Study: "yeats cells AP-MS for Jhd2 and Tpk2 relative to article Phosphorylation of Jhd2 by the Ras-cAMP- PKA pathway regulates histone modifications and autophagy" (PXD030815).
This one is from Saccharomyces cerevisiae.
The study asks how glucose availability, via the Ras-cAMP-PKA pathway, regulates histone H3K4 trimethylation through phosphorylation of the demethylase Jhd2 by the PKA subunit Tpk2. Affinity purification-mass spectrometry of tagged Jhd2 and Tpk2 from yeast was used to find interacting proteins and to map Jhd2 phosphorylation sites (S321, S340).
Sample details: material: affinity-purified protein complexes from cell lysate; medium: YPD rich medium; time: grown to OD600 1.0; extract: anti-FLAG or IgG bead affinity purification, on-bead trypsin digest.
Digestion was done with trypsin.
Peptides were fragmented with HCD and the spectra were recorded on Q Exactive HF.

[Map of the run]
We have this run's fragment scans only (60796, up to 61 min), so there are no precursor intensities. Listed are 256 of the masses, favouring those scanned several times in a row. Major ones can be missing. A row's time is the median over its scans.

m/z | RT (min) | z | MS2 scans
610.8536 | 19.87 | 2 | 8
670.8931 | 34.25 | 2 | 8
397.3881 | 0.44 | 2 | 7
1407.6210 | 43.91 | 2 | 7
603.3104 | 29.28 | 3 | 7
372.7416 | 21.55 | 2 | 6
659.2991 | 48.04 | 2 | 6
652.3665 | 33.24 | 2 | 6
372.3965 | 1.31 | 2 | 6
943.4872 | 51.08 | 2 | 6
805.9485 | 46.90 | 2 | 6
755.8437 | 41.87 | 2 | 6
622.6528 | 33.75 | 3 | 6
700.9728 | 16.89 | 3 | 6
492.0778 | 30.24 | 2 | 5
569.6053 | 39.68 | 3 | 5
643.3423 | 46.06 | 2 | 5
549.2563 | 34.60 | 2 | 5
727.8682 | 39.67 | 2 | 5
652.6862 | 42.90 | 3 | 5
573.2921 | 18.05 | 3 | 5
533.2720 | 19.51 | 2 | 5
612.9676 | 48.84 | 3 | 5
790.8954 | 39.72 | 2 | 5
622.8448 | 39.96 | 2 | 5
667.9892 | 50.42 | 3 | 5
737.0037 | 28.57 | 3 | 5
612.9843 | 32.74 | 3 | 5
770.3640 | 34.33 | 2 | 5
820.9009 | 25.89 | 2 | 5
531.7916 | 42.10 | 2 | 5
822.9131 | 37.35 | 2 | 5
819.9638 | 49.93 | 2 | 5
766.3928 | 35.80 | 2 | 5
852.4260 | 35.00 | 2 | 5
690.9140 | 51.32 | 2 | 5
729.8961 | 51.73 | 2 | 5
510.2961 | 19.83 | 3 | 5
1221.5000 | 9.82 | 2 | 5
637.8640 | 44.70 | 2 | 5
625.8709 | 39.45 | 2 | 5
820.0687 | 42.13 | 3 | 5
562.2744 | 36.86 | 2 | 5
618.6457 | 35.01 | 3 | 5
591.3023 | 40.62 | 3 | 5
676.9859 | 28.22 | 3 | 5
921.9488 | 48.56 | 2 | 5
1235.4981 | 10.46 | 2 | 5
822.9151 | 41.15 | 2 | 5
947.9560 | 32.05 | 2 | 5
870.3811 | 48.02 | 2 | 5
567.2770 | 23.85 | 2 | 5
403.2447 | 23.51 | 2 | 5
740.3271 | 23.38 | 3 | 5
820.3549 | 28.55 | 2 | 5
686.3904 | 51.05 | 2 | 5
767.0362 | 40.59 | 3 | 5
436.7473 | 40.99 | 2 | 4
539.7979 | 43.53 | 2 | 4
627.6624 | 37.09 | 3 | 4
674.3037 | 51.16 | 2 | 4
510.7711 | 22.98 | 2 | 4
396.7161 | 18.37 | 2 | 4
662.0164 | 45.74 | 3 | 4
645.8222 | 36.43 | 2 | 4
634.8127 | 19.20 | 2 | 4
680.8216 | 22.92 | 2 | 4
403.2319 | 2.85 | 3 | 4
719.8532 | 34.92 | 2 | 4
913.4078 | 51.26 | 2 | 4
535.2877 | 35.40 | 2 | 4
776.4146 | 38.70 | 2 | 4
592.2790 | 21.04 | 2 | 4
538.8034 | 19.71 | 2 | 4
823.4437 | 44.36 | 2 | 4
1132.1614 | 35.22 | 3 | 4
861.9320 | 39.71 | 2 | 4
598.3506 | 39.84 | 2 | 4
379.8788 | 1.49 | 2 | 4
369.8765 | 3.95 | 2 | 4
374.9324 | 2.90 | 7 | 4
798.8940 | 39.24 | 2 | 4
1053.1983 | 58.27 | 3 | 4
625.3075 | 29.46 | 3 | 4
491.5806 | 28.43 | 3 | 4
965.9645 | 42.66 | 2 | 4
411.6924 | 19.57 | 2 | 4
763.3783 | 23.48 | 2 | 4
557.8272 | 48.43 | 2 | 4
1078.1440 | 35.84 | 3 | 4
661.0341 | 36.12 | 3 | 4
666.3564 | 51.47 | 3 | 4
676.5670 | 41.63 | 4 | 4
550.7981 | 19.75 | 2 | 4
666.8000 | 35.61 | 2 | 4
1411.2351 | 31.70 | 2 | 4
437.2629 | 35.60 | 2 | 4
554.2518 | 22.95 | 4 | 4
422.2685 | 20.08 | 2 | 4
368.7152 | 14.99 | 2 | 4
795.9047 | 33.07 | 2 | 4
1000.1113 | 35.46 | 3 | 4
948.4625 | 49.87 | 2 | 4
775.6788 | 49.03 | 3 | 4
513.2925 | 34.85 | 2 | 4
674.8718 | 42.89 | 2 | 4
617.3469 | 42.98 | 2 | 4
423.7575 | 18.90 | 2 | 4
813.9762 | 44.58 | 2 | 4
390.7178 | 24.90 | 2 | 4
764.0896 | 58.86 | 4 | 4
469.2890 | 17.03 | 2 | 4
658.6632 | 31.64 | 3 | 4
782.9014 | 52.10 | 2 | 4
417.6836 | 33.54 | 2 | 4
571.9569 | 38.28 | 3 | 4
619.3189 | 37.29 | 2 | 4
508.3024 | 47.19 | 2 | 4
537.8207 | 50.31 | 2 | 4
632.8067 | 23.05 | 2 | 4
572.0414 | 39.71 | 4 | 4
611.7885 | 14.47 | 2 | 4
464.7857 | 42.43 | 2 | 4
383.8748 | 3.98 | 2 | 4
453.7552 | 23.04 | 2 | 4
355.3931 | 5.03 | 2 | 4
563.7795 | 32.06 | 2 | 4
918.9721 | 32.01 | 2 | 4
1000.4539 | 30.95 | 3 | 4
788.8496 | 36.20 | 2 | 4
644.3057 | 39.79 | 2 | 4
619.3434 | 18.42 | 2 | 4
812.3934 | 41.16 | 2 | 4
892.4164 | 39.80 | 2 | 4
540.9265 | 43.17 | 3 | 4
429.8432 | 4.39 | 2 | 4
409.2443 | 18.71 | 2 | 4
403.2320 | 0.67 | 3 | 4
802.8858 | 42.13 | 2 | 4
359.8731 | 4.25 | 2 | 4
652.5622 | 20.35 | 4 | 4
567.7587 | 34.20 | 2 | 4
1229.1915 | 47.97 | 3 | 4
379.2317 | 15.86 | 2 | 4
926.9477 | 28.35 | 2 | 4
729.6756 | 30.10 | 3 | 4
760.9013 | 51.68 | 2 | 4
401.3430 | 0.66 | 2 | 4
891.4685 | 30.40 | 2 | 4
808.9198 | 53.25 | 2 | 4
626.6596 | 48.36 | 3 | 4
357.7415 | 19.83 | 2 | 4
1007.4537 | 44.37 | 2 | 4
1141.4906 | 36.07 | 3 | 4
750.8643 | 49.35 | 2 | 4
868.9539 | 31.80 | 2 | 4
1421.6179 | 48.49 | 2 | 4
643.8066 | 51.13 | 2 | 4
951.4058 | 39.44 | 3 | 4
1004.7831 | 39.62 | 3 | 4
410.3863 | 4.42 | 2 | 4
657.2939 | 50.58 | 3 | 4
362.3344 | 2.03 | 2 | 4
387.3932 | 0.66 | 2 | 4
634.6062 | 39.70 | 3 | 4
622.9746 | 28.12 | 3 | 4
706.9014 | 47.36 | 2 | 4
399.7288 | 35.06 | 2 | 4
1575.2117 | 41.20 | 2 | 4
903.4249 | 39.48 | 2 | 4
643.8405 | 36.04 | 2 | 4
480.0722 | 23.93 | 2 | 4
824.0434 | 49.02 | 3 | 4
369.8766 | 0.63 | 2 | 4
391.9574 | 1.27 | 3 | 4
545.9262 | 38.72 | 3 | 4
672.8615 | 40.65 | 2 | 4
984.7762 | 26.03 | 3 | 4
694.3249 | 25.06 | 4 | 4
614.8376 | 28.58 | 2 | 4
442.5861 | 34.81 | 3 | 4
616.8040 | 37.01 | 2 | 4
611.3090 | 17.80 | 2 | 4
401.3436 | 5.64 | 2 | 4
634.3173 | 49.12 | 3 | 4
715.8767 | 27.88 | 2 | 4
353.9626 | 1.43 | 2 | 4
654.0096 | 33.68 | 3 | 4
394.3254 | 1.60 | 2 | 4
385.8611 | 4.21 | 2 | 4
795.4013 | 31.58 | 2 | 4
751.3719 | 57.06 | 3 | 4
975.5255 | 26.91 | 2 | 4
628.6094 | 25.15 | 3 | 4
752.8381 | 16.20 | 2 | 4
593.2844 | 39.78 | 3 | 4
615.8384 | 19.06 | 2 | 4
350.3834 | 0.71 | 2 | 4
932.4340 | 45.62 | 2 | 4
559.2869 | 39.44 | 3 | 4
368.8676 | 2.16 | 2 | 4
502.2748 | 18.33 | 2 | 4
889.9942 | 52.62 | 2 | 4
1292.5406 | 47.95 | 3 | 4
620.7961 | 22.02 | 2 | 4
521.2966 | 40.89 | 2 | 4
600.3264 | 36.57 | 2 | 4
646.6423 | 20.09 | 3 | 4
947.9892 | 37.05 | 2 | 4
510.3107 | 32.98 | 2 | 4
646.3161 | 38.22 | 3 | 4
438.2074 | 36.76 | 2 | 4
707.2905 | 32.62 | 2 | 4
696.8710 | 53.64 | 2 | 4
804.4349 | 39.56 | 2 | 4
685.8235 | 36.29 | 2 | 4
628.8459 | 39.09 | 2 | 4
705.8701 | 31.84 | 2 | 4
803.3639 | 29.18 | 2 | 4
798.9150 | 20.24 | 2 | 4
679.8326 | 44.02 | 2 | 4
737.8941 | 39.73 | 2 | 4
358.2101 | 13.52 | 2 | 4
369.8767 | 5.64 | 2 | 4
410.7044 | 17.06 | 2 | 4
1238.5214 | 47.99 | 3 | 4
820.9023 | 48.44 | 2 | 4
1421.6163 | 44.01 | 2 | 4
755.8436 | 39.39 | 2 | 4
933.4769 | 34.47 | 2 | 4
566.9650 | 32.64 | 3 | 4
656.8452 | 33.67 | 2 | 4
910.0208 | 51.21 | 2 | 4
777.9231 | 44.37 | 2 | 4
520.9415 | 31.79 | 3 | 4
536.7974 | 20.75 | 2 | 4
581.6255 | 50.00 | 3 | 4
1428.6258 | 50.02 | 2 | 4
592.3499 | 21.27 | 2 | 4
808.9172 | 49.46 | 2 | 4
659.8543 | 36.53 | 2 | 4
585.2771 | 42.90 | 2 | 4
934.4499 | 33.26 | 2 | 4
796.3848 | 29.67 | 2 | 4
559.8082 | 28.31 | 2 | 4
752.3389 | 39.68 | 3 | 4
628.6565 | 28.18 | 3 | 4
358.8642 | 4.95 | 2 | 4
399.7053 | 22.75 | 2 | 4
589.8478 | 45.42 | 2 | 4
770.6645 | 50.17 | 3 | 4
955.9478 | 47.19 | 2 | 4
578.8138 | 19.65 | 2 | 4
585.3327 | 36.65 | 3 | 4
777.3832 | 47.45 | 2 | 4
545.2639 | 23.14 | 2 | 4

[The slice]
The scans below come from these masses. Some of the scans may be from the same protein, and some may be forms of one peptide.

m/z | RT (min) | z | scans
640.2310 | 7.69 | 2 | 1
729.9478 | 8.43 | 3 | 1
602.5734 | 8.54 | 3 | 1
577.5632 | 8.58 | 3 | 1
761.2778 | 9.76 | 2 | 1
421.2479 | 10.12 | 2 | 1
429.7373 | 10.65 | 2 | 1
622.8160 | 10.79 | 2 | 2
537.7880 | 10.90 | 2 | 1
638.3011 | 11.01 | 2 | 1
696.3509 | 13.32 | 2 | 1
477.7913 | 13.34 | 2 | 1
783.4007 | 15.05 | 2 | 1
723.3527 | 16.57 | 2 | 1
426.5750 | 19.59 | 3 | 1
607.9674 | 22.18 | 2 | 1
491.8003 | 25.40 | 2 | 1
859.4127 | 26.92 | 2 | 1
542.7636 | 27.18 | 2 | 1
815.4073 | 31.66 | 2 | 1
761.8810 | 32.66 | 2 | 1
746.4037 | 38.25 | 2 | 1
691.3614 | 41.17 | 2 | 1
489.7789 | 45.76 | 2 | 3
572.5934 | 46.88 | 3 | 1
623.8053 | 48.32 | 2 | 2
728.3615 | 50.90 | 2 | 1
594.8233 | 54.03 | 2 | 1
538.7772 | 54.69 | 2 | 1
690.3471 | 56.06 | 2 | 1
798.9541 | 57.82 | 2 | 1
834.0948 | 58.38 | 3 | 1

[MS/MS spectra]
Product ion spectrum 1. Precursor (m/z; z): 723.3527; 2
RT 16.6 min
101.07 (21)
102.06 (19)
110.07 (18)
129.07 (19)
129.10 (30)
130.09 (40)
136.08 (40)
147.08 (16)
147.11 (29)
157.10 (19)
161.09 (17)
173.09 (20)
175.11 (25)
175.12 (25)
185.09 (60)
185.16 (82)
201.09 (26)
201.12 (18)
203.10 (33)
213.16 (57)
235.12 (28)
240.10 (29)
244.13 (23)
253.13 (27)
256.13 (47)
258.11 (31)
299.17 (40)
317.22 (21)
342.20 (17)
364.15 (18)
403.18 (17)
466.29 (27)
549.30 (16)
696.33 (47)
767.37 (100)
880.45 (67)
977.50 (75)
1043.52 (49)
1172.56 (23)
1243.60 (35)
Peak annotations: 101.07 = Q immonium, 102.06 = E immonium, 136.08 = Y immonium, 173.09 = int. TA, 175.11 = a(2), 175.12 = y(1), 185.09 = b(2)-18, 201.09 = int. AE, 203.10 = b(2), 256.13 = b(3)-18, 364.15 = int. AEY, 403.18 = b(4), 696.33 = y(5), 767.37 = y(6), 880.45 = y(7), 1043.52 = y(8), 1172.56 = y(9), 1243.60 = y(10)
Plausible peptides: {"TTAEYLAYQTER": 0.90}

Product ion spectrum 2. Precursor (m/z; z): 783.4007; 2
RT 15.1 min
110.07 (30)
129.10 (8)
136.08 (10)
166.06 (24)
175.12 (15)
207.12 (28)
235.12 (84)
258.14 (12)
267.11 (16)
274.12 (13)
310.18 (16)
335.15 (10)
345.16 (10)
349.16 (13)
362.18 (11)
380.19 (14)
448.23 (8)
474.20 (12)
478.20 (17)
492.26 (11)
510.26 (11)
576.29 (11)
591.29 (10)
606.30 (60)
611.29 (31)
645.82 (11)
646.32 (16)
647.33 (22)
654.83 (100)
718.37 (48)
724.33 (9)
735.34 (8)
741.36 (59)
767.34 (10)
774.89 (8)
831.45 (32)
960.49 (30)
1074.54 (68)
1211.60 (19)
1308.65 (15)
Peak annotations: 110.07 = H immonium, 175.12 = y(1), 207.12 = int. PH-28, 235.12 = int. PH, 258.14 = b(3), 274.12 = int. IC[Carbamidomethyl], 335.15 = y(2), 349.16 = int. PHN, 448.23 = y(3), 478.20 = int. PHNE, 492.26 = b(5), 576.29 = y(4), 591.29 = int. PHNEI, 606.30 = b(6), 645.82 = y(11)-18^2, 646.32 = y(11)-17^2, 647.33 = y(5), 654.83 = y(11)^2, 718.37 = y(6), 735.34 = b(7), 774.89 = precursor-17^2, 831.45 = y(7), 960.49 = y(8), 1074.54 = y(9), 1211.60 = y(10), 1308.65 = y(11)
Plausible peptides: {"SGLPHNEIAAQIC[Carbamidomethyl]R": 0.90}

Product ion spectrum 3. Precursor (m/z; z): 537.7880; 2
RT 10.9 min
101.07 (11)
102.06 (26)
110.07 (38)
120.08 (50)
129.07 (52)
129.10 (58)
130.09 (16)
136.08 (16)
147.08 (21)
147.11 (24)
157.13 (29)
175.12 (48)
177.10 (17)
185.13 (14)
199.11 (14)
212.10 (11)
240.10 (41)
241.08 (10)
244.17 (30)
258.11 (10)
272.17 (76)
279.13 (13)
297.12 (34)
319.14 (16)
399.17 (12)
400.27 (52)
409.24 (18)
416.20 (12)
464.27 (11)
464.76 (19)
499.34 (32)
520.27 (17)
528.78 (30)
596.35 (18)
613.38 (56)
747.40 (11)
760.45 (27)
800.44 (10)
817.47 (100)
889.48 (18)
Peak annotations: 101.07 = Q immonium, 102.06 = a(1), 120.08 = F immonium, 175.12 = y(1), 240.10 = b(2)-18, 241.08 = b(2)-17, 258.11 = b(2), 272.17 = y(2), 297.12 = b(3)-18, 319.14 = int. GFN, 400.27 = y(3), 409.24 = y(7)^2, 464.76 = y(8)-17^2, 499.34 = y(4), 528.78 = precursor-18^2, 596.35 = y(5)-17, 613.38 = y(5), 760.45 = y(6), 800.44 = y(7)-17, 817.47 = y(7)
Plausible peptides: {"EQGFNVKPR": 0.99}

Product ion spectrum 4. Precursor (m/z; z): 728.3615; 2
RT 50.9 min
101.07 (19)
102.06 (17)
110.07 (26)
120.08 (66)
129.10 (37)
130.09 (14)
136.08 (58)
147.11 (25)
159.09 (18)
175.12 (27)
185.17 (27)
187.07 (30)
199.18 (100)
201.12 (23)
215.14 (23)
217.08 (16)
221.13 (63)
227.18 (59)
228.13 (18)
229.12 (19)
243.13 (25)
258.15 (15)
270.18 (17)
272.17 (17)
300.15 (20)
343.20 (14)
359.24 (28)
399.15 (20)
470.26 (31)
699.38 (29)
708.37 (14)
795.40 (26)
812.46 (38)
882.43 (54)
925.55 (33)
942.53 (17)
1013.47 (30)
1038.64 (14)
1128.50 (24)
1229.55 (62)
Peak annotations: 136.08 = Y immonium, 175.12 = y(1), 199.18 = a(2), 227.18 = b(2), 300.15 = int. DAL, 359.24 = y(3), 708.37 = y(6), 795.40 = y(7), 882.43 = y(8), 1013.47 = y(9), 1128.50 = y(10), 1229.55 = y(11)
Plausible peptides: {"ILTDMSSYADALR": 0.99}

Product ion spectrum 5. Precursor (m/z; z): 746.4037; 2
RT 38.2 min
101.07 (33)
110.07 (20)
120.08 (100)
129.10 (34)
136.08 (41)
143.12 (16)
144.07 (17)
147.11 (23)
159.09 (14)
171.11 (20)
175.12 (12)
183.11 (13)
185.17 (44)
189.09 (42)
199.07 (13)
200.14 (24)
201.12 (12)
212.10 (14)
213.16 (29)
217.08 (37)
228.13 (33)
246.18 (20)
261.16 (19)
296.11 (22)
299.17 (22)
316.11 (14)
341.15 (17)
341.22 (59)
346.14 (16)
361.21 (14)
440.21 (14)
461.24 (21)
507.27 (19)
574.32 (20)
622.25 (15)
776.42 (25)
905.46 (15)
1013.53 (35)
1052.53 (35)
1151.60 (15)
Peak annotations: 101.07 = Q immonium, 120.08 = F immonium, 129.10 = y(1)-18, 147.11 = y(1), 185.17 = a(2), 213.16 = b(2), 246.18 = y(2), 341.22 = b(3), 361.21 = y(3), 776.42 = y(8), 905.46 = y(9), 1052.53 = y(10), 1151.60 = y(11)
Plausible peptides: {"IVQVFEGTSGIDVK": 0.99}

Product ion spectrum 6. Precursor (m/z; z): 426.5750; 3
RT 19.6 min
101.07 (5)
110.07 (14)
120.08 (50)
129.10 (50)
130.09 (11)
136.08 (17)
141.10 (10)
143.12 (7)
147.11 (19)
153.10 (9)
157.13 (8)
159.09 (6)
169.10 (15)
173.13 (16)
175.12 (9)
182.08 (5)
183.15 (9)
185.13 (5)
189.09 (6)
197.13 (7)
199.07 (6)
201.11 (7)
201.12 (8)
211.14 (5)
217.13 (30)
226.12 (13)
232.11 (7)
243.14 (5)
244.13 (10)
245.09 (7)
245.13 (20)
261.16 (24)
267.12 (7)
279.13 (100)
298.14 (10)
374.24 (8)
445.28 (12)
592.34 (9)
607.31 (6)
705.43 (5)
Peak annotations: 120.08 = F immonium, 129.10 = y(1)-18, 130.09 = y(1)-17, 147.11 = y(1), 173.13 = a(2), 201.12 = b(2), 244.13 = y(2)-17, 261.16 = y(2), 298.14 = b(3)-18, 374.24 = y(3), 445.28 = y(4), 592.34 = y(5), 705.43 = y(6)
Plausible peptides: {"LSDKELFAINK": 0.99}

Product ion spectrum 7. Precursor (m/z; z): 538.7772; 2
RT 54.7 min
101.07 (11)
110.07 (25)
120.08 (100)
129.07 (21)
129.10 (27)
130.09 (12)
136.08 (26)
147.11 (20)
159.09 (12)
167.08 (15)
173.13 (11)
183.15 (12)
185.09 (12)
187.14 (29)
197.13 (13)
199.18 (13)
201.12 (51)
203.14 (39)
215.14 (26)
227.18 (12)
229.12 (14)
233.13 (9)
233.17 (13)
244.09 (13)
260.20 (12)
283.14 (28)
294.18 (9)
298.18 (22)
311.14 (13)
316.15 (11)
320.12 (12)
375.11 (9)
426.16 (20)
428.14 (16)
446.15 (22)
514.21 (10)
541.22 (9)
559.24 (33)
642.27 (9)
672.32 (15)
Peak annotations: 101.07 = a(2), 129.07 = b(2), 203.14 = y(2), 244.09 = b(3), 316.15 = int. SDI, 375.11 = int. GDSD, 428.14 = b(5)-18, 446.15 = b(5), 559.24 = b(6), 672.32 = b(7)
Plausible peptides: {"AGDSDILTTLA": 0.99}

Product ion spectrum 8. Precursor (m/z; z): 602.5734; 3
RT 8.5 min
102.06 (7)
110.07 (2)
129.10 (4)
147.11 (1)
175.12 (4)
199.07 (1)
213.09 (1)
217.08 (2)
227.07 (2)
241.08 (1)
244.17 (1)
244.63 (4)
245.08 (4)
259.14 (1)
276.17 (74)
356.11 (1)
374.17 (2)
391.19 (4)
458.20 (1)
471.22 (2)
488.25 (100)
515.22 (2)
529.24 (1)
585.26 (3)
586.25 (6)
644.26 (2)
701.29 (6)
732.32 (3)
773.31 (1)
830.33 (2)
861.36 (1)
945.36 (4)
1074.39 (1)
Peak annotations: 102.06 = E immonium, 175.12 = y(1), 199.07 = int. DT-18, 213.09 = int. DP, 217.08 = int. DT, 227.07 = int. DE-18, 244.63 = y(4)^2, 245.08 = int. DE, 259.14 = y(2)-17, 276.17 = y(2), 374.17 = y(3)-17, 391.19 = y(3), 458.20 = int. RDDA, 471.22 = y(4)-17, 488.25 = y(4), 515.22 = b(4), 585.26 = y(5)-18, 701.29 = b(6), 732.32 = y(6), 830.33 = b(7), 861.36 = y(7), 945.36 = b(8), 1074.39 = b(9)
Plausible peptides: {"[Carbamidomethyl]-ARDDADEDEEDPDTR": 0.25, "ARDDADE[Carbamidomethyl]DEEDPDTR": 0.20, "ARDDAD[Carbamidomethyl]EDEEDPDTR": 0.10, "ARDDADED[Carbamidomethyl]EEDPDTR": 0.05}

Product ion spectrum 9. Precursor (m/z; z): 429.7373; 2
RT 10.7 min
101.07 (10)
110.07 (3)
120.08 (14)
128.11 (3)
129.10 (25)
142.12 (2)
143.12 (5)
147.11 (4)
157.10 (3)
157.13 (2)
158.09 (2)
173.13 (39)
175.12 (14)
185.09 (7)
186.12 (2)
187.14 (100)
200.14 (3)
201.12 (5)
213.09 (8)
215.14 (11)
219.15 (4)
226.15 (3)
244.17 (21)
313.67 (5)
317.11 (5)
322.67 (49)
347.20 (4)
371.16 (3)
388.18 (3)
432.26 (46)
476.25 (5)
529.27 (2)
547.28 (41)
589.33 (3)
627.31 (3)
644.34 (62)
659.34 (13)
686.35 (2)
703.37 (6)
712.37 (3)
Peak annotations: 158.09 = y(1)-17, 173.13 = int. TV-28, 175.12 = y(1), 185.09 = int. PD-28, 187.14 = a(2), 201.12 = int. TV, 213.09 = int. PD, 215.14 = b(2), 313.67 = y(6)-18^2, 322.67 = y(6)^2, 371.16 = int. PDGT, 432.26 = y(4), 529.27 = y(5)-18, 547.28 = y(5), 627.31 = y(6)-17, 644.34 = y(6)
Plausible peptides: {"TLPDGTVR": 0.98}

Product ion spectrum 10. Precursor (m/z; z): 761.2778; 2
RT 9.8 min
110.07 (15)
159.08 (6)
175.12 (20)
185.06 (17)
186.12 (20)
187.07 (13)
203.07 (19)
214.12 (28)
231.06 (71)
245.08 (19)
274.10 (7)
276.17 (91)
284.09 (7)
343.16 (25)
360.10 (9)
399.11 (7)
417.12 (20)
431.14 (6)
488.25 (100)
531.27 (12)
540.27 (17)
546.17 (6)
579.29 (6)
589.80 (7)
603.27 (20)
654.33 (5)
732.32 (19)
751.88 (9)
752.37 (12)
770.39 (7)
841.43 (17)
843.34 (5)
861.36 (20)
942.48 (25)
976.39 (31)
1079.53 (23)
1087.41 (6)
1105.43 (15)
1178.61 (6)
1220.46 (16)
Peak annotations: 159.08 = int. DA-28, 175.12 = y(1), 187.07 = int. DA, 203.07 = a(2), 231.06 = b(2), 245.08 = int. DE, 274.10 = a(3), 276.17 = y(2), 284.09 = b(3)-18, 360.10 = int. DED, 399.11 = b(4)-18, 417.12 = b(4), 431.14 = int. DADE, 488.25 = y(4), 546.17 = b(5), 603.27 = y(5), 732.32 = y(6), 843.34 = y(7)-18, 861.36 = y(7), 976.39 = y(8), 1087.41 = y(9)-18, 1105.43 = y(9), 1220.46 = y(10)
Plausible peptides: {"DDADEDEEDPDTR": 0.99}

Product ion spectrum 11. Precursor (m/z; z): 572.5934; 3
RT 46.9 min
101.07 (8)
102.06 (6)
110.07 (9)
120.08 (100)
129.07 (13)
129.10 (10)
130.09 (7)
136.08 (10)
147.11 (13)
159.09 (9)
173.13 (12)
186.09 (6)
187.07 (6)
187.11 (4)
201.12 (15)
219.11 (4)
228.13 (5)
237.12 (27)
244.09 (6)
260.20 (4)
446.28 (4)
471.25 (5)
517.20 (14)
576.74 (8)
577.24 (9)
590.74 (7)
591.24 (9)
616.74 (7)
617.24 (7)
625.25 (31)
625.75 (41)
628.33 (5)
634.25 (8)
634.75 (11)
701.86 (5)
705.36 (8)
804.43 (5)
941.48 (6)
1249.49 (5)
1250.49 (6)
Peak annotations: 102.06 = E immonium, 110.07 = H immonium, 120.08 = F immonium, 173.13 = int. SI-28, 187.11 = a(2), 201.12 = int. SI, 219.11 = y(2)-18, 237.12 = y(2), 244.09 = int. EN, 517.20 = b(9)^2, 590.74 = b(10)^2, 591.24 = b(10)^2 M+1, 625.25 = b(11)-18^2, 625.75 = b(11)-17^2, 634.25 = b(11)^2, 634.75 = b(11)^2 M+1, 1249.49 = b(11)-18, 1250.49 = b(11)-17
Plausible peptides: {"DVHDGHEENFSIVFA": 0.85}

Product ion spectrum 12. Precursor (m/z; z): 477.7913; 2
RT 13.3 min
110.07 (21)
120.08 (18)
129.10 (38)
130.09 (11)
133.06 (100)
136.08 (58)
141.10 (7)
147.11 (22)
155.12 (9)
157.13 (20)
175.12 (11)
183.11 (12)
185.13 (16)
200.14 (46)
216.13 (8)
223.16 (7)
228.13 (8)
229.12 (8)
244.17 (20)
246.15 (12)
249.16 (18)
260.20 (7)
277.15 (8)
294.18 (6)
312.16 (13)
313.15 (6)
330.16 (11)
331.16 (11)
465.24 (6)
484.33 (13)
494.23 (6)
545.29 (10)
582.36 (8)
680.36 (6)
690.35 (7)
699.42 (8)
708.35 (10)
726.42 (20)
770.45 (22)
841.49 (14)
Peak annotations: 157.13 = a(2), 175.12 = y(1), 185.13 = b(2), 484.33 = y(4), 699.42 = y(6), 770.45 = y(7), 841.49 = y(8)
Plausible peptides: {"IAANTPVLR": 0.99}

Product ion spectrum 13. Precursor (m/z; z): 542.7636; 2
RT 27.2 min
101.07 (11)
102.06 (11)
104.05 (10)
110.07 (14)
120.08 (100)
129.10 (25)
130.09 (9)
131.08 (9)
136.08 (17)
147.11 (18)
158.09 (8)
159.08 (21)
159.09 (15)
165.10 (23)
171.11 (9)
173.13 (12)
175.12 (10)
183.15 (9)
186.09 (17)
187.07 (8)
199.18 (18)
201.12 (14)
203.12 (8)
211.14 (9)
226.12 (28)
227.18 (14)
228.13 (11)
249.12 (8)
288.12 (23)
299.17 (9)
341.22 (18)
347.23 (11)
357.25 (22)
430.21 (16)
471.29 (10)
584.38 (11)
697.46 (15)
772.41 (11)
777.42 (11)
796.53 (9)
Peak annotations: 104.05 = M immonium, 120.08 = F immonium, 129.10 = y(1)-18, 130.09 = y(1)-17, 147.11 = y(1), 347.23 = y(3), 777.42 = y(7)
Plausible peptides: {"FC[Carbamidomethyl]DAMISIK": 0.90}

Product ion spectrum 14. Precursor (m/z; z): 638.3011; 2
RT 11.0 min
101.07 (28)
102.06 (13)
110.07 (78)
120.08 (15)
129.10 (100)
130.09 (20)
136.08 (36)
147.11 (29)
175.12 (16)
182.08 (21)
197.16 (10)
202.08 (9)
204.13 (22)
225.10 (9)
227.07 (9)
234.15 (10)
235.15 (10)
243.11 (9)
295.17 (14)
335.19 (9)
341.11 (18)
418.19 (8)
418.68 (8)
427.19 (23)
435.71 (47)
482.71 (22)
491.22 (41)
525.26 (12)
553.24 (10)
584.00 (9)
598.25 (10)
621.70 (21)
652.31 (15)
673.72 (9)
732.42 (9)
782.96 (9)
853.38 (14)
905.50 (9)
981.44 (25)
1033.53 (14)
Peak annotations: 101.07 = Q immonium, 110.07 = H immonium, 136.08 = Y immonium, 182.08 = y(1), 295.17 = y(2), 418.19 = b(8)-18^2, 418.68 = b(8)-17^2, 427.19 = b(8)^2, 482.71 = b(9)-17^2, 491.22 = b(9)^2, 553.24 = b(5), 652.31 = b(6), 853.38 = b(8), 981.44 = b(9)
Plausible peptides: {"KDHGDVSNQLY": 0.99}

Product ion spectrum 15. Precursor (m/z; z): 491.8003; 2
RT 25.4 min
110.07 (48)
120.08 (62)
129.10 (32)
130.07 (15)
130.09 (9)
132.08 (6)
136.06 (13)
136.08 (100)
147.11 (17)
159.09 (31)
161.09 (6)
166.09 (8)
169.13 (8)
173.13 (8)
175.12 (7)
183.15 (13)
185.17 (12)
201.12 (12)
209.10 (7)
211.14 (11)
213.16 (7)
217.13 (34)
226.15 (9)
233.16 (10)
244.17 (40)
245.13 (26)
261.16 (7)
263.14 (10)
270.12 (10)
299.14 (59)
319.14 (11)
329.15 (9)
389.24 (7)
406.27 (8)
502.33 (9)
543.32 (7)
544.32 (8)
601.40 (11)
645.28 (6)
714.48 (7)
Peak annotations: 129.10 = y(1)-18, 130.09 = y(1)-17, 147.11 = y(1), 389.24 = y(3), 406.27 = y(7)^2, 502.33 = y(4), 601.40 = y(5), 714.48 = y(6)
Plausible peptides: {"NGPLVILEK": 0.90}

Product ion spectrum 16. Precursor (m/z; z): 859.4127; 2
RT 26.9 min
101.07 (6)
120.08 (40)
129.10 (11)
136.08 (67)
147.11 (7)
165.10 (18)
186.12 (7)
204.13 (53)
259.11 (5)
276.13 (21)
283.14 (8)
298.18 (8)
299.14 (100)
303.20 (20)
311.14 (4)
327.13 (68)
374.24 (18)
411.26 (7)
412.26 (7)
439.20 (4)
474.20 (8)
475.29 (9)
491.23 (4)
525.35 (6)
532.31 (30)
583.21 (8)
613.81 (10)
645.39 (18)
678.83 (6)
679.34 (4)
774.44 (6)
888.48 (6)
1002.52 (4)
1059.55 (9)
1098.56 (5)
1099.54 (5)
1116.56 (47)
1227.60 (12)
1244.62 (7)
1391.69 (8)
Peak annotations: 101.07 = Q immonium, 120.08 = F immonium, 129.10 = y(1)-18, 136.08 = Y immonium, 147.11 = y(1), 186.12 = y(2)-18, 204.13 = y(2), 276.13 = int. FQ, 283.14 = int. YF-28, 299.14 = a(2), 303.20 = y(3), 311.14 = int. YF, 327.13 = b(2), 374.24 = y(4), 439.20 = int. YFQ, 474.20 = b(3), 475.29 = y(5), 532.31 = y(6), 613.81 = y(13)-18^2, 645.39 = y(7), 774.44 = y(8), 888.48 = y(9), 1002.52 = y(10), 1059.55 = y(11), 1098.56 = y(12)-18, 1099.54 = y(12)-17, 1116.56 = y(12), 1227.60 = y(13)-17, 1244.62 = y(13), 1391.69 = y(14)
Plausible peptides: {"YYFQGGNNELGTAVGK": 0.99}

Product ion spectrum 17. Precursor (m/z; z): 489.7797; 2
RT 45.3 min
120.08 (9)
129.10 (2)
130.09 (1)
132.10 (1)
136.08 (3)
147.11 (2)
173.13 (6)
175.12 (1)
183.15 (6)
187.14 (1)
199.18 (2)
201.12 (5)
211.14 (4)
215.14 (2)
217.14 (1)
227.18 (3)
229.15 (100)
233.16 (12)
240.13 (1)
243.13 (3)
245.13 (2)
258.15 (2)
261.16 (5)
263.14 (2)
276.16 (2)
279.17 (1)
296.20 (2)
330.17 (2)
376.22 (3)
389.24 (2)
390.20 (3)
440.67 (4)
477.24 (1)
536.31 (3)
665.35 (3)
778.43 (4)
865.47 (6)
Peak annotations: 120.08 = F immonium, 129.10 = y(1)-18, 130.09 = y(1)-17, 147.11 = y(1), 173.13 = a(2), 201.12 = b(2), 258.15 = y(2)-18, 276.16 = y(2), 296.20 = b(3)-18, 330.17 = int. SLE, 389.24 = y(3), 390.20 = int. LEF, 477.24 = int. SLEF, 536.31 = y(4), 665.35 = y(5), 778.43 = y(6), 865.47 = y(7)
Plausible peptides: {"LSLEFLEK": 0.99}

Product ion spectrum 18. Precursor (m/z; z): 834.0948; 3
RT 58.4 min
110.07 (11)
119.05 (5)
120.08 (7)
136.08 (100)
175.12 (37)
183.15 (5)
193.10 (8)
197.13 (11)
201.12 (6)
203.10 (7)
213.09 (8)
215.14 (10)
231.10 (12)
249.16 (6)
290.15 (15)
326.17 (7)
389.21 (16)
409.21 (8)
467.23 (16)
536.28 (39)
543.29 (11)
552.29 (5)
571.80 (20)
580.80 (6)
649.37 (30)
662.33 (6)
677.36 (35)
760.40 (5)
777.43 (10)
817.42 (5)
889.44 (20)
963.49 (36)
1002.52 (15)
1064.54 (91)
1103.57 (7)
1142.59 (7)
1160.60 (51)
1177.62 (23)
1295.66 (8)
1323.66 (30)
Peak annotations: 110.07 = H immonium, 120.08 = F immonium, 136.08 = Y immonium, 175.12 = y(1), 197.13 = int. IT-18, 201.12 = a(2), 203.10 = int. TE-28, 213.09 = int. PD, 215.14 = int. IT, 231.10 = int. TE, 290.15 = y(2), 326.17 = int. IPD, 389.21 = y(3), 467.23 = b(4), 536.28 = y(4), 543.29 = b(10)-18^2, 552.29 = b(10)^2, 571.80 = b(11)-18^2, 580.80 = b(11)^2, 649.37 = y(5), 662.33 = b(12)^2, 677.36 = b(6), 760.40 = y(6)-17, 777.43 = y(6), 817.42 = y(7)-17, 889.44 = b(8), 963.49 = y(8), 1002.52 = b(9), 1064.54 = y(9), 1103.57 = b(10), 1142.59 = b(11)-18, 1160.60 = b(11), 1177.62 = y(10), 1295.66 = a(12), 1323.66 = b(12)
Plausible peptides: {"DITHPIPDLTGYITEGQIFVDR": 0.99}

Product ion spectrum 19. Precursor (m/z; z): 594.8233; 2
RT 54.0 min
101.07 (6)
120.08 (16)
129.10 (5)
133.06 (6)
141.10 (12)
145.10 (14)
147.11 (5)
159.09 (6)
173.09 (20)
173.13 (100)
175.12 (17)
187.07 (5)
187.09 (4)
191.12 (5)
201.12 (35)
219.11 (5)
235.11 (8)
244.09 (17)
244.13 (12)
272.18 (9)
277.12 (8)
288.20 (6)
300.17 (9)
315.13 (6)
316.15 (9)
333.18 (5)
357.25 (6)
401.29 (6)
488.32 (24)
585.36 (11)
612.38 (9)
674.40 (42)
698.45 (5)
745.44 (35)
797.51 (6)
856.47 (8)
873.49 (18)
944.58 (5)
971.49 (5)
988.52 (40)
Peak annotations: 101.07 = Q immonium, 159.09 = W immonium, 173.13 = a(2), 175.12 = y(1), 201.12 = b(2), 244.09 = int. DQ, 288.20 = y(2), 315.13 = int. DQA, 316.15 = b(3), 401.29 = y(3), 488.32 = y(4), 674.40 = y(5), 745.44 = y(6), 856.47 = y(7)-17, 873.49 = y(7), 971.49 = y(8)-17, 988.52 = y(8)
Plausible peptides: {"SLDQAWSLLR": 0.99}

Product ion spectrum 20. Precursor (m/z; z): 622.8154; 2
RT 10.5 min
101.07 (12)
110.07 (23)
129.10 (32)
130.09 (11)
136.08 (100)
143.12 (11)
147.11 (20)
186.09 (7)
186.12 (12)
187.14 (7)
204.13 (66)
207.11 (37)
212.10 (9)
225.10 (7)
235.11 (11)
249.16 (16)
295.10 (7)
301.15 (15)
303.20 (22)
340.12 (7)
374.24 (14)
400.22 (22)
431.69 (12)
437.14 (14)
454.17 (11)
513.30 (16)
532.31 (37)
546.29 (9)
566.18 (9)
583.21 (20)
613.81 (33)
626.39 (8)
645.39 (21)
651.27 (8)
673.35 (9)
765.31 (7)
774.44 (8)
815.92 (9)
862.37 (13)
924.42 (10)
Against scan 16, this peptide measures about 473.19 Da lighter. The peaks in common include scan 16's y(1), y(2), y(3), y(4), y(6), y(7) and y(8).
Peak annotations: 101.07 = a(1), 129.10 = y(1)-18, 130.09 = y(1)-17, 147.11 = y(1), 186.09 = b(2), 186.12 = y(2)-18, 204.13 = y(2), 225.10 = b(3)-18, 303.20 = y(3), 340.12 = b(4)-17, 374.24 = y(4), 454.17 = b(5)-17, 532.31 = y(6), 583.21 = b(6)-17, 613.81 = precursor-18^2, 645.39 = y(7), 774.44 = y(8), 924.42 = b(10)-18
Plausible peptides: {"QGGNNELGTAVGK": 0.99}

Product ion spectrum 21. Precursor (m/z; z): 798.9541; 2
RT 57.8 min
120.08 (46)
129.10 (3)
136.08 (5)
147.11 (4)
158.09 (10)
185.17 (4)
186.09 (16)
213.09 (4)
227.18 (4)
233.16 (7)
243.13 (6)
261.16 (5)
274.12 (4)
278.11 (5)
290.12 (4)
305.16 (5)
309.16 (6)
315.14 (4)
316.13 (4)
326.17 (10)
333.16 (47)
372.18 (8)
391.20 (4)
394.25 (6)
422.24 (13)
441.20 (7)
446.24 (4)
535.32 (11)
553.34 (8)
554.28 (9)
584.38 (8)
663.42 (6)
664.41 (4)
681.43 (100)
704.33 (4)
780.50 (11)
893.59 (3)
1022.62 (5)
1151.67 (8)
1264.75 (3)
Peak annotations: 120.08 = F immonium, 129.10 = y(1)-18, 147.11 = y(1), 158.09 = a(2), 186.09 = b(2), 227.18 = int. IL, 233.16 = int. FI-28, 243.13 = int. IE, 261.16 = int. FI, 305.16 = a(3), 309.16 = int. PPN, 315.14 = b(3)-18, 316.13 = b(3)-17, 333.16 = b(3), 372.18 = int. IEE, 422.24 = int. PPNI, 446.24 = b(4), 535.32 = int. PPNIL, 584.38 = y(5), 664.41 = y(6)-17, 681.43 = y(6), 704.33 = b(6), 780.50 = y(7), 893.59 = y(8), 1022.62 = y(9), 1151.67 = y(10), 1264.75 = y(11)
Plausible peptides: {"NAFIEELVPPNILK": 0.99}

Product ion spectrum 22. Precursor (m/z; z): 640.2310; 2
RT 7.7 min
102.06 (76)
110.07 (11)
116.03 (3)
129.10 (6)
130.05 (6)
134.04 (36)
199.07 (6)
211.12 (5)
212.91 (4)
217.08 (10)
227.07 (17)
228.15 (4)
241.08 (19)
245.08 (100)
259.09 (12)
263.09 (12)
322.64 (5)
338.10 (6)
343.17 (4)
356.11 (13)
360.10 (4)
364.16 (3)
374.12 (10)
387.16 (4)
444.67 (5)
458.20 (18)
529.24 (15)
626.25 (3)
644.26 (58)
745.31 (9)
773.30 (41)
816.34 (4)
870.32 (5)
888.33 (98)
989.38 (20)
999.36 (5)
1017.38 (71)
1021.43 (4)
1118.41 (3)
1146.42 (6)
Peak annotations: 102.06 = E immonium, 116.03 = y(1)-18, 134.04 = y(1), 211.12 = b(2)-17, 228.15 = b(2), 241.08 = int. EE-18, 245.08 = y(2)-18, 259.09 = int. EE, 263.09 = y(2), 322.64 = b(6)^2, 343.17 = b(3), 360.10 = int. DED, 374.12 = y(3)-18, 387.16 = b(7)^2, 444.67 = b(8)^2, 458.20 = b(4), 529.24 = b(5), 626.25 = b(6)-18, 644.26 = b(6), 745.31 = a(7), 773.30 = b(7), 870.32 = b(8)-18, 888.33 = b(8), 989.38 = a(9), 1017.38 = b(9), 1146.42 = b(10)
Plausible peptides: {"ARDDADEDEED": 0.99}

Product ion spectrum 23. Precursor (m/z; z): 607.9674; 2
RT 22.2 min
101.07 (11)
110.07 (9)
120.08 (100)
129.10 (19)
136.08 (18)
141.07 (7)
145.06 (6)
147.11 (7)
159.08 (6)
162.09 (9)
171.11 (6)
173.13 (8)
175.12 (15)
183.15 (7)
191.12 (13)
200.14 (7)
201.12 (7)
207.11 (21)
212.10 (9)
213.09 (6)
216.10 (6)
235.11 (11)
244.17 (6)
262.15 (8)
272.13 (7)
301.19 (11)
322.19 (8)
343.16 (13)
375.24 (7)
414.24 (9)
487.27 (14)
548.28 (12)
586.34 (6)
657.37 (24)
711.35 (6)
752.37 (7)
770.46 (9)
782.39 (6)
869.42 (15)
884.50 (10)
Peak annotations: nothing assigned
Plausible peptides: unassigned

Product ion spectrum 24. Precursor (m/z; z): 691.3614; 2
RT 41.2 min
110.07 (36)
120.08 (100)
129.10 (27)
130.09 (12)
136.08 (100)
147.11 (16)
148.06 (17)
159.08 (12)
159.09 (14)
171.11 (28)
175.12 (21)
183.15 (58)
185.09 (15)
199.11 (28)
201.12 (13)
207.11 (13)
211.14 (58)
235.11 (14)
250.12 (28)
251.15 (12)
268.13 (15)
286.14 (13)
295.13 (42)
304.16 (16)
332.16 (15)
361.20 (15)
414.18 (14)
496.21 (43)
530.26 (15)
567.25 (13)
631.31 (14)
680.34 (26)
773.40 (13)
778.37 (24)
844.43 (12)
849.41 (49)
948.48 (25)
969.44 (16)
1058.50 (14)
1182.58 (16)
Peak annotations: 110.07 = H immonium, 120.08 = F immonium, 148.06 = y(1), 183.15 = a(2), 211.14 = b(2), 496.21 = y(4), 1058.50 = y(10)
Plausible peptides: {"IPIFSASGLPHNE": 0.50}

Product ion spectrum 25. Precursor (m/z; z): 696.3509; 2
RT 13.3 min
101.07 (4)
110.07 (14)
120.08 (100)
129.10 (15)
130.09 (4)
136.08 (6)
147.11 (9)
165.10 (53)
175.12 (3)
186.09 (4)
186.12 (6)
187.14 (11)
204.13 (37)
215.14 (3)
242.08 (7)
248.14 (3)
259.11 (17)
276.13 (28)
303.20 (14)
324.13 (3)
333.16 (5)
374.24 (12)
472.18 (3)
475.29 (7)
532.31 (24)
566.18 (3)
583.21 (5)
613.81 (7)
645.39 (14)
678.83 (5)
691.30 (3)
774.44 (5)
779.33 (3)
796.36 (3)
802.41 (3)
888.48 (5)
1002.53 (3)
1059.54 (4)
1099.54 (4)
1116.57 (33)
Compared with scan 20, this peptide measures about 147.07 Da heavier. The peaks in common include that scan's y(1), y(2), y(3), y(4), y(6), y(7) and y(8). Moved by the same mass: that scan's b(2) to 333.16 (b(3) here).
Peak annotations: 101.07 = Q immonium, 120.08 = F immonium, 129.10 = y(1)-18, 130.09 = y(1)-17, 147.11 = y(1), 186.12 = y(2)-18, 204.13 = y(2), 248.14 = a(2), 259.11 = b(2)-17, 276.13 = b(2), 303.20 = y(3), 333.16 = b(3), 374.24 = y(4), 475.29 = y(5), 532.31 = y(6), 613.81 = y(13)-18^2, 645.39 = y(7), 774.44 = y(8), 888.48 = y(9), 1002.53 = y(10), 1059.54 = y(11), 1099.54 = y(12)-17, 1116.57 = y(12)
Plausible peptides: {"FQGGNNELGTAVGK": 0.99}

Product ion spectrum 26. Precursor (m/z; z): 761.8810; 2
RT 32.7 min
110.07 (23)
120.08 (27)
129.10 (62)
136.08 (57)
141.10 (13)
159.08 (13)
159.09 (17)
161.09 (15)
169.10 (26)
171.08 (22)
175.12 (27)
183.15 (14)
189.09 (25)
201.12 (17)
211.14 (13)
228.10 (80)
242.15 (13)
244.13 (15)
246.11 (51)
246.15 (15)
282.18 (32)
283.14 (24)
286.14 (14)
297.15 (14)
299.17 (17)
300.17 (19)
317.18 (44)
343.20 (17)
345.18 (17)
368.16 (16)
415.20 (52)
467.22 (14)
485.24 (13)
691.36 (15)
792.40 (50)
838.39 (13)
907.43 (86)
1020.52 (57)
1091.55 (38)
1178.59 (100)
Peak annotations: 159.08 = int. TG, 161.09 = a(2), 171.08 = b(2)-18, 175.12 = y(1), 189.09 = b(2), 201.12 = int. SI, 228.10 = b(3)-18, 244.13 = int. GVS, 246.11 = b(3), 246.15 = y(2), 317.18 = a(4), 345.18 = b(4), 485.24 = b(6)-18, 691.36 = y(6), 792.40 = y(7), 907.43 = y(8), 1020.52 = y(9), 1091.55 = y(10), 1178.59 = y(11)
Plausible peptides: {"STGVSAIDTMNSIAR": 0.99}

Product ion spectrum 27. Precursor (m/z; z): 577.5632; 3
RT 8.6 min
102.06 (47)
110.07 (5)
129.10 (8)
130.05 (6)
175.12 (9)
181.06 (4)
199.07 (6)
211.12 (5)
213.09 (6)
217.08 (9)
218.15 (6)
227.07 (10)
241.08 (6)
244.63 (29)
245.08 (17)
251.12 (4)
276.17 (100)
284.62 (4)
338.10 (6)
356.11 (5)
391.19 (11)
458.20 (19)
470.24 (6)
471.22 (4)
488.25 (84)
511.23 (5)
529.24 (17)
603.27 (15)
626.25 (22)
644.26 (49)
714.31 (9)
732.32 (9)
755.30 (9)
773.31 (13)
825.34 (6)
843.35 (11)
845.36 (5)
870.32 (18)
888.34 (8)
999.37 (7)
Relative to scan 10, this peptide measures about 209.13 Da heavier. Shared peaks include that scan's y(1), y(2), y(4), y(5) and y(6).
Peak annotations: 102.06 = E immonium, 175.12 = y(1), 199.07 = int. ED[Dehydrated]-28, 211.12 = b(2)-17, 213.09 = int. DP, 217.08 = int. DT, 227.07 = int. ED[Dehydrated], 244.63 = y(4)^2, 245.08 = int. DE, 276.17 = y(2), 338.10 = int. ED[Dehydrated]E-18, 356.11 = int. ED[Dehydrated]E, 391.19 = y(3), 458.20 = b(4), 470.24 = y(4)-18, 471.22 = y(4)-17, 488.25 = y(4), 511.23 = b(5)-18, 529.24 = b(5), 603.27 = y(5), 626.25 = b(6)-18, 644.26 = b(6), 714.31 = y(6)-18, 732.32 = y(6), 755.30 = b(7)-18, 773.31 = b(7), 843.35 = y(7)-18, 870.32 = b(8), 999.37 = b(9)
Plausible peptides: {"ARDDADED[Dehydrated]EEDPDTR": 0.55, "ARDDADEDE[Dehydrated]EDPDTR": 0.25, "ARDDAD[Dehydrated]EDEEDPDTR": 0.05}

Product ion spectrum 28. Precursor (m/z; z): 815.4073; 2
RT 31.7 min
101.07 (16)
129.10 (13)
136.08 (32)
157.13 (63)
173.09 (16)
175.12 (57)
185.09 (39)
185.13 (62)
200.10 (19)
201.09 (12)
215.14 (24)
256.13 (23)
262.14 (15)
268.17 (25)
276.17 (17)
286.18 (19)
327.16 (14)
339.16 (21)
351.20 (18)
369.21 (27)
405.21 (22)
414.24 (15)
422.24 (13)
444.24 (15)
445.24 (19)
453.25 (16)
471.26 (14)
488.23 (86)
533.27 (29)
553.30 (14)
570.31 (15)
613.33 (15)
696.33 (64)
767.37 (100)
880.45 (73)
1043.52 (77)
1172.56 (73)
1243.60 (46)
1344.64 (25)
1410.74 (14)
Against scan 1, the neutral mass is about 184.11 Da heavier. Recurring here: that scan's y(1), y(5), y(6), y(7), y(8), y(9) and y(10).
Peak annotations: 101.07 = Q immonium, 136.08 = Y immonium, 157.13 = a(2), 173.09 = int. TA, 175.12 = y(1), 185.13 = b(2), 201.09 = int. AE, 215.14 = int. LT, 268.17 = b(3)-18, 286.18 = b(3), 369.21 = b(4)-18, 405.21 = y(3), 533.27 = y(4), 696.33 = y(5), 767.37 = y(6), 880.45 = y(7), 1043.52 = y(8), 1172.56 = y(9), 1243.60 = y(10), 1344.64 = y(11)
Plausible peptides: {"ALTTAEYLAYQTER": 0.99}

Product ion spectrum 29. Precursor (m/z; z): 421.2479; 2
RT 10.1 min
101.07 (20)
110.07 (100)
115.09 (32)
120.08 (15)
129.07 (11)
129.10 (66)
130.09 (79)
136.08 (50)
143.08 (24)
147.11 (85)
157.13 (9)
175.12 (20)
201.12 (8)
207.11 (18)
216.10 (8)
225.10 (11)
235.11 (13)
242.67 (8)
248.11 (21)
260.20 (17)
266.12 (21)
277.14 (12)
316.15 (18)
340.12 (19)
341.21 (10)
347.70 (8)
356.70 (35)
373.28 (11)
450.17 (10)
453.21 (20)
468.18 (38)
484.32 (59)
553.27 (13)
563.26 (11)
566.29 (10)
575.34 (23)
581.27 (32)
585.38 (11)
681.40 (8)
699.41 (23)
Compared with scan 12, the neutral mass is about 113.09 Da lighter. The peaks in common include scan 12's y(1), y(4) and y(6).
Peak annotations: 115.09 = a(2), 143.08 = b(2), 175.12 = y(1), 242.67 = y(4)^2, 341.21 = y(6)-18^2, 484.32 = y(4), 585.38 = y(5), 681.40 = y(6)-18, 699.41 = y(6)
Plausible peptides: {"AANTPVLR": 0.98}

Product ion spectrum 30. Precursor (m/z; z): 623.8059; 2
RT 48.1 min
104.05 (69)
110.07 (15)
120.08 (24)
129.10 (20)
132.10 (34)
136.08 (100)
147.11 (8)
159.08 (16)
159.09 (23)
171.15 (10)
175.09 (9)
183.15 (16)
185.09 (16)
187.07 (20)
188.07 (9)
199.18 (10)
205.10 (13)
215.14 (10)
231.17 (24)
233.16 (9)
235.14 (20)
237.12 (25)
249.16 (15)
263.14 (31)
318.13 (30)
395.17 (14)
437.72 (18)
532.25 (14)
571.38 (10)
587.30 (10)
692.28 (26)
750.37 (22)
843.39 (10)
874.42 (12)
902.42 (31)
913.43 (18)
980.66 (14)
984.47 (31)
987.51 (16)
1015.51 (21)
Peak annotations: 104.05 = M immonium, 132.10 = y(1), 136.08 = Y immonium, 263.14 = y(2), 587.30 = b(5), 750.37 = b(6), 913.43 = b(7), 984.47 = b(8)
Plausible peptides: {"KSELEYYAML": 0.99}

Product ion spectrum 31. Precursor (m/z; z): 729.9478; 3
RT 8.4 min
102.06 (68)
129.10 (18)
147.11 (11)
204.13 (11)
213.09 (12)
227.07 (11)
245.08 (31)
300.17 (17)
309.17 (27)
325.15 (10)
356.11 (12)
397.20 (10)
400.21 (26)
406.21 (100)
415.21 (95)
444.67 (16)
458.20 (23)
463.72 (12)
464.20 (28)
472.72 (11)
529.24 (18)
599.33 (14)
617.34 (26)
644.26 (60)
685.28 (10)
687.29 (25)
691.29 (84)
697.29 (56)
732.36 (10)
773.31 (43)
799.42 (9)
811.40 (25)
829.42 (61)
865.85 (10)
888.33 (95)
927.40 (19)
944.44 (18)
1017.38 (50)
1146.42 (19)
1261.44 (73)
Peak annotations: 102.06 = E immonium, 129.10 = y(1)-18, 147.11 = y(1), 204.13 = y(2), 213.09 = int. DP, 227.07 = int. DE-18, 245.08 = int. DE, 309.17 = y(6)-98^2, 415.21 = y(8)-98^2, 444.67 = b(8)^2, 458.20 = b(4), 464.20 = y(8)^2, 472.72 = y(9)-98^2, 529.24 = b(5), 617.34 = y(6)-98, 644.26 = b(6), 697.29 = precursor-98^3, 732.36 = y(7)-98, 773.31 = b(7), 829.42 = y(8)-98, 865.85 = b(15)^2, 888.33 = b(8), 927.40 = y(8), 944.44 = y(9)-98, 1017.38 = b(9), 1146.42 = b(10), 1261.44 = b(11)
Plausible peptides: {"ARDDADEDEEDPDTRS[Phospho]SGK": 0.40, "ARDDADEDEEDPDTRSS[Phospho]GK": 0.40, "ARDDADEDEEDPDT[Phospho]RSSGK": 0.15}

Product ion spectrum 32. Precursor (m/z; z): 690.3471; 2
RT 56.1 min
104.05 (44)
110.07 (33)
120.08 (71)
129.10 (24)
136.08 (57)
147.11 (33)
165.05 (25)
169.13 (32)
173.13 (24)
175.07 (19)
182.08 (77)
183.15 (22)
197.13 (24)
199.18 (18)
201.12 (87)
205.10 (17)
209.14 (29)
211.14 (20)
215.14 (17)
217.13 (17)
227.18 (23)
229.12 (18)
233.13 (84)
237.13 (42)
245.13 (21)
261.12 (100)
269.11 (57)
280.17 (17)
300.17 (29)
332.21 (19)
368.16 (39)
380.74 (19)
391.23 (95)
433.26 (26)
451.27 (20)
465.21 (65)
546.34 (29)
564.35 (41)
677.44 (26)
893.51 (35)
Peak annotations: 104.05 = M immonium, 110.07 = H immonium, 136.08 = Y immonium, 182.08 = y(1), 209.14 = a(2), 237.13 = b(2), 269.11 = y(2), 332.21 = b(3)-18, 380.74 = b(7)-18^2, 433.26 = b(4)-18, 451.27 = b(4), 546.34 = b(5)-18, 564.35 = b(5), 677.44 = b(6), 893.51 = b(8)
Plausible peptides: {"HVLTILTDMSSY": 0.99}

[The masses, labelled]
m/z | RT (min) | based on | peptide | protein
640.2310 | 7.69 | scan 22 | ARDDADEDEED | VMA2
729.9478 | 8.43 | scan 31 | ARDDADEDEEDPDTRS[Phospho]SGK (site uncertain) | VMA2
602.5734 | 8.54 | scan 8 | [Carbamidomethyl]-ARDDADEDEEDPDTR (only a guess) | VMA2, if the peptide is right
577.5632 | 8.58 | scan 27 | ARDDADED[Dehydrated]EEDPDTR (site uncertain) | VMA2
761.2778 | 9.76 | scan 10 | DDADEDEEDPDTR | VMA2
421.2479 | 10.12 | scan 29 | AANTPVLR | RPL30
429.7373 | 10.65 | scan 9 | TLPDGTVR | VMA2
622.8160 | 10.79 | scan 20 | QGGNNELGTAVGK | RPL30
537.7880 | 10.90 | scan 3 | EQGFNVKPR | VMA2
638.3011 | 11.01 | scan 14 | KDHGDVSNQLY | VMA2
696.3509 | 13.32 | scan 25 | FQGGNNELGTAVGK | RPL30
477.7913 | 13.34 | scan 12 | IAANTPVLR | RPL30
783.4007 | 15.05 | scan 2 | SGLPHNEIAAQIC[Carbamidomethyl]R | VMA2
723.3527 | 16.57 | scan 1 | TTAEYLAYQTER | VMA2
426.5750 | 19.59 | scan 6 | LSDKELFAINK | VMA2
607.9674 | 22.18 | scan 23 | unknown | -
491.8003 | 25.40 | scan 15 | NGPLVILEK | VMA2
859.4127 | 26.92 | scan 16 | YYFQGGNNELGTAVGK | RPL30
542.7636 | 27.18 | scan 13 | FC[Carbamidomethyl]DAMISIK | GCV2
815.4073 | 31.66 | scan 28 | ALTTAEYLAYQTER | VMA2
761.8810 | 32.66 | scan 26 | STGVSAIDTMNSIAR | VMA2
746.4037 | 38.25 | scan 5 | IVQVFEGTSGIDVK | VMA2
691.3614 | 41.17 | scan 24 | IPIFSASGLPHNE (uncertain) | VMA2, if the peptide is right
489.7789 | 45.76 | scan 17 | LSLEFLEK | VMA2
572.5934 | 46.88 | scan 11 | DVHDGHEENFSIVFA | VMA2
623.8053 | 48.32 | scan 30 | KSELEYYAML | RPL30
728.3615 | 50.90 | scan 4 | ILTDMSSYADALR | VMA2
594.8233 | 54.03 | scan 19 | SLDQAWSLLR | VMA2
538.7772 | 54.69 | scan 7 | AGDSDILTTLA | RPL30
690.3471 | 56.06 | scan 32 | HVLTILTDMSSY | VMA2
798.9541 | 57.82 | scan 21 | NAFIEELVPPNILK | GCV2
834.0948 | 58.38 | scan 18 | DITHPIPDLTGYITEGQIFVDR | VMA2

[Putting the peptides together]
- Scans 1, 2, 3, 4, 5, 6, 9, 10, 11, 14, 15, 17, 18, 19, 22, 26, 27, 28, 31 and 32: 20 peptides of V-type proton ATPase subunit B (VMA2, P16140). These scans cover residues 3-13, 17-25, 35-43, 56-63, 76-89, 152-166, 176-189, 199-213, 259-289, 341-362, 394-404, 431-438, 457-466 and 488-506 of its 517 residues. Scans 8 and 24 may belong here too.
- Scans 7, 12, 16, 20, 25, 29 and 30: 7 peptides of Large ribosomal subunit protein eL30 (RPL30, P14120). These scans cover residues 44-62, 68-83 and 95-105 of its 105 residues.
- Scans 13 and 21: 2 peptides of Glycine dehydrogenase (decarboxylating), mitochondrial (GCV2, P49095). These scans cover residues 92-105 and 941-949 of its 1034 residues.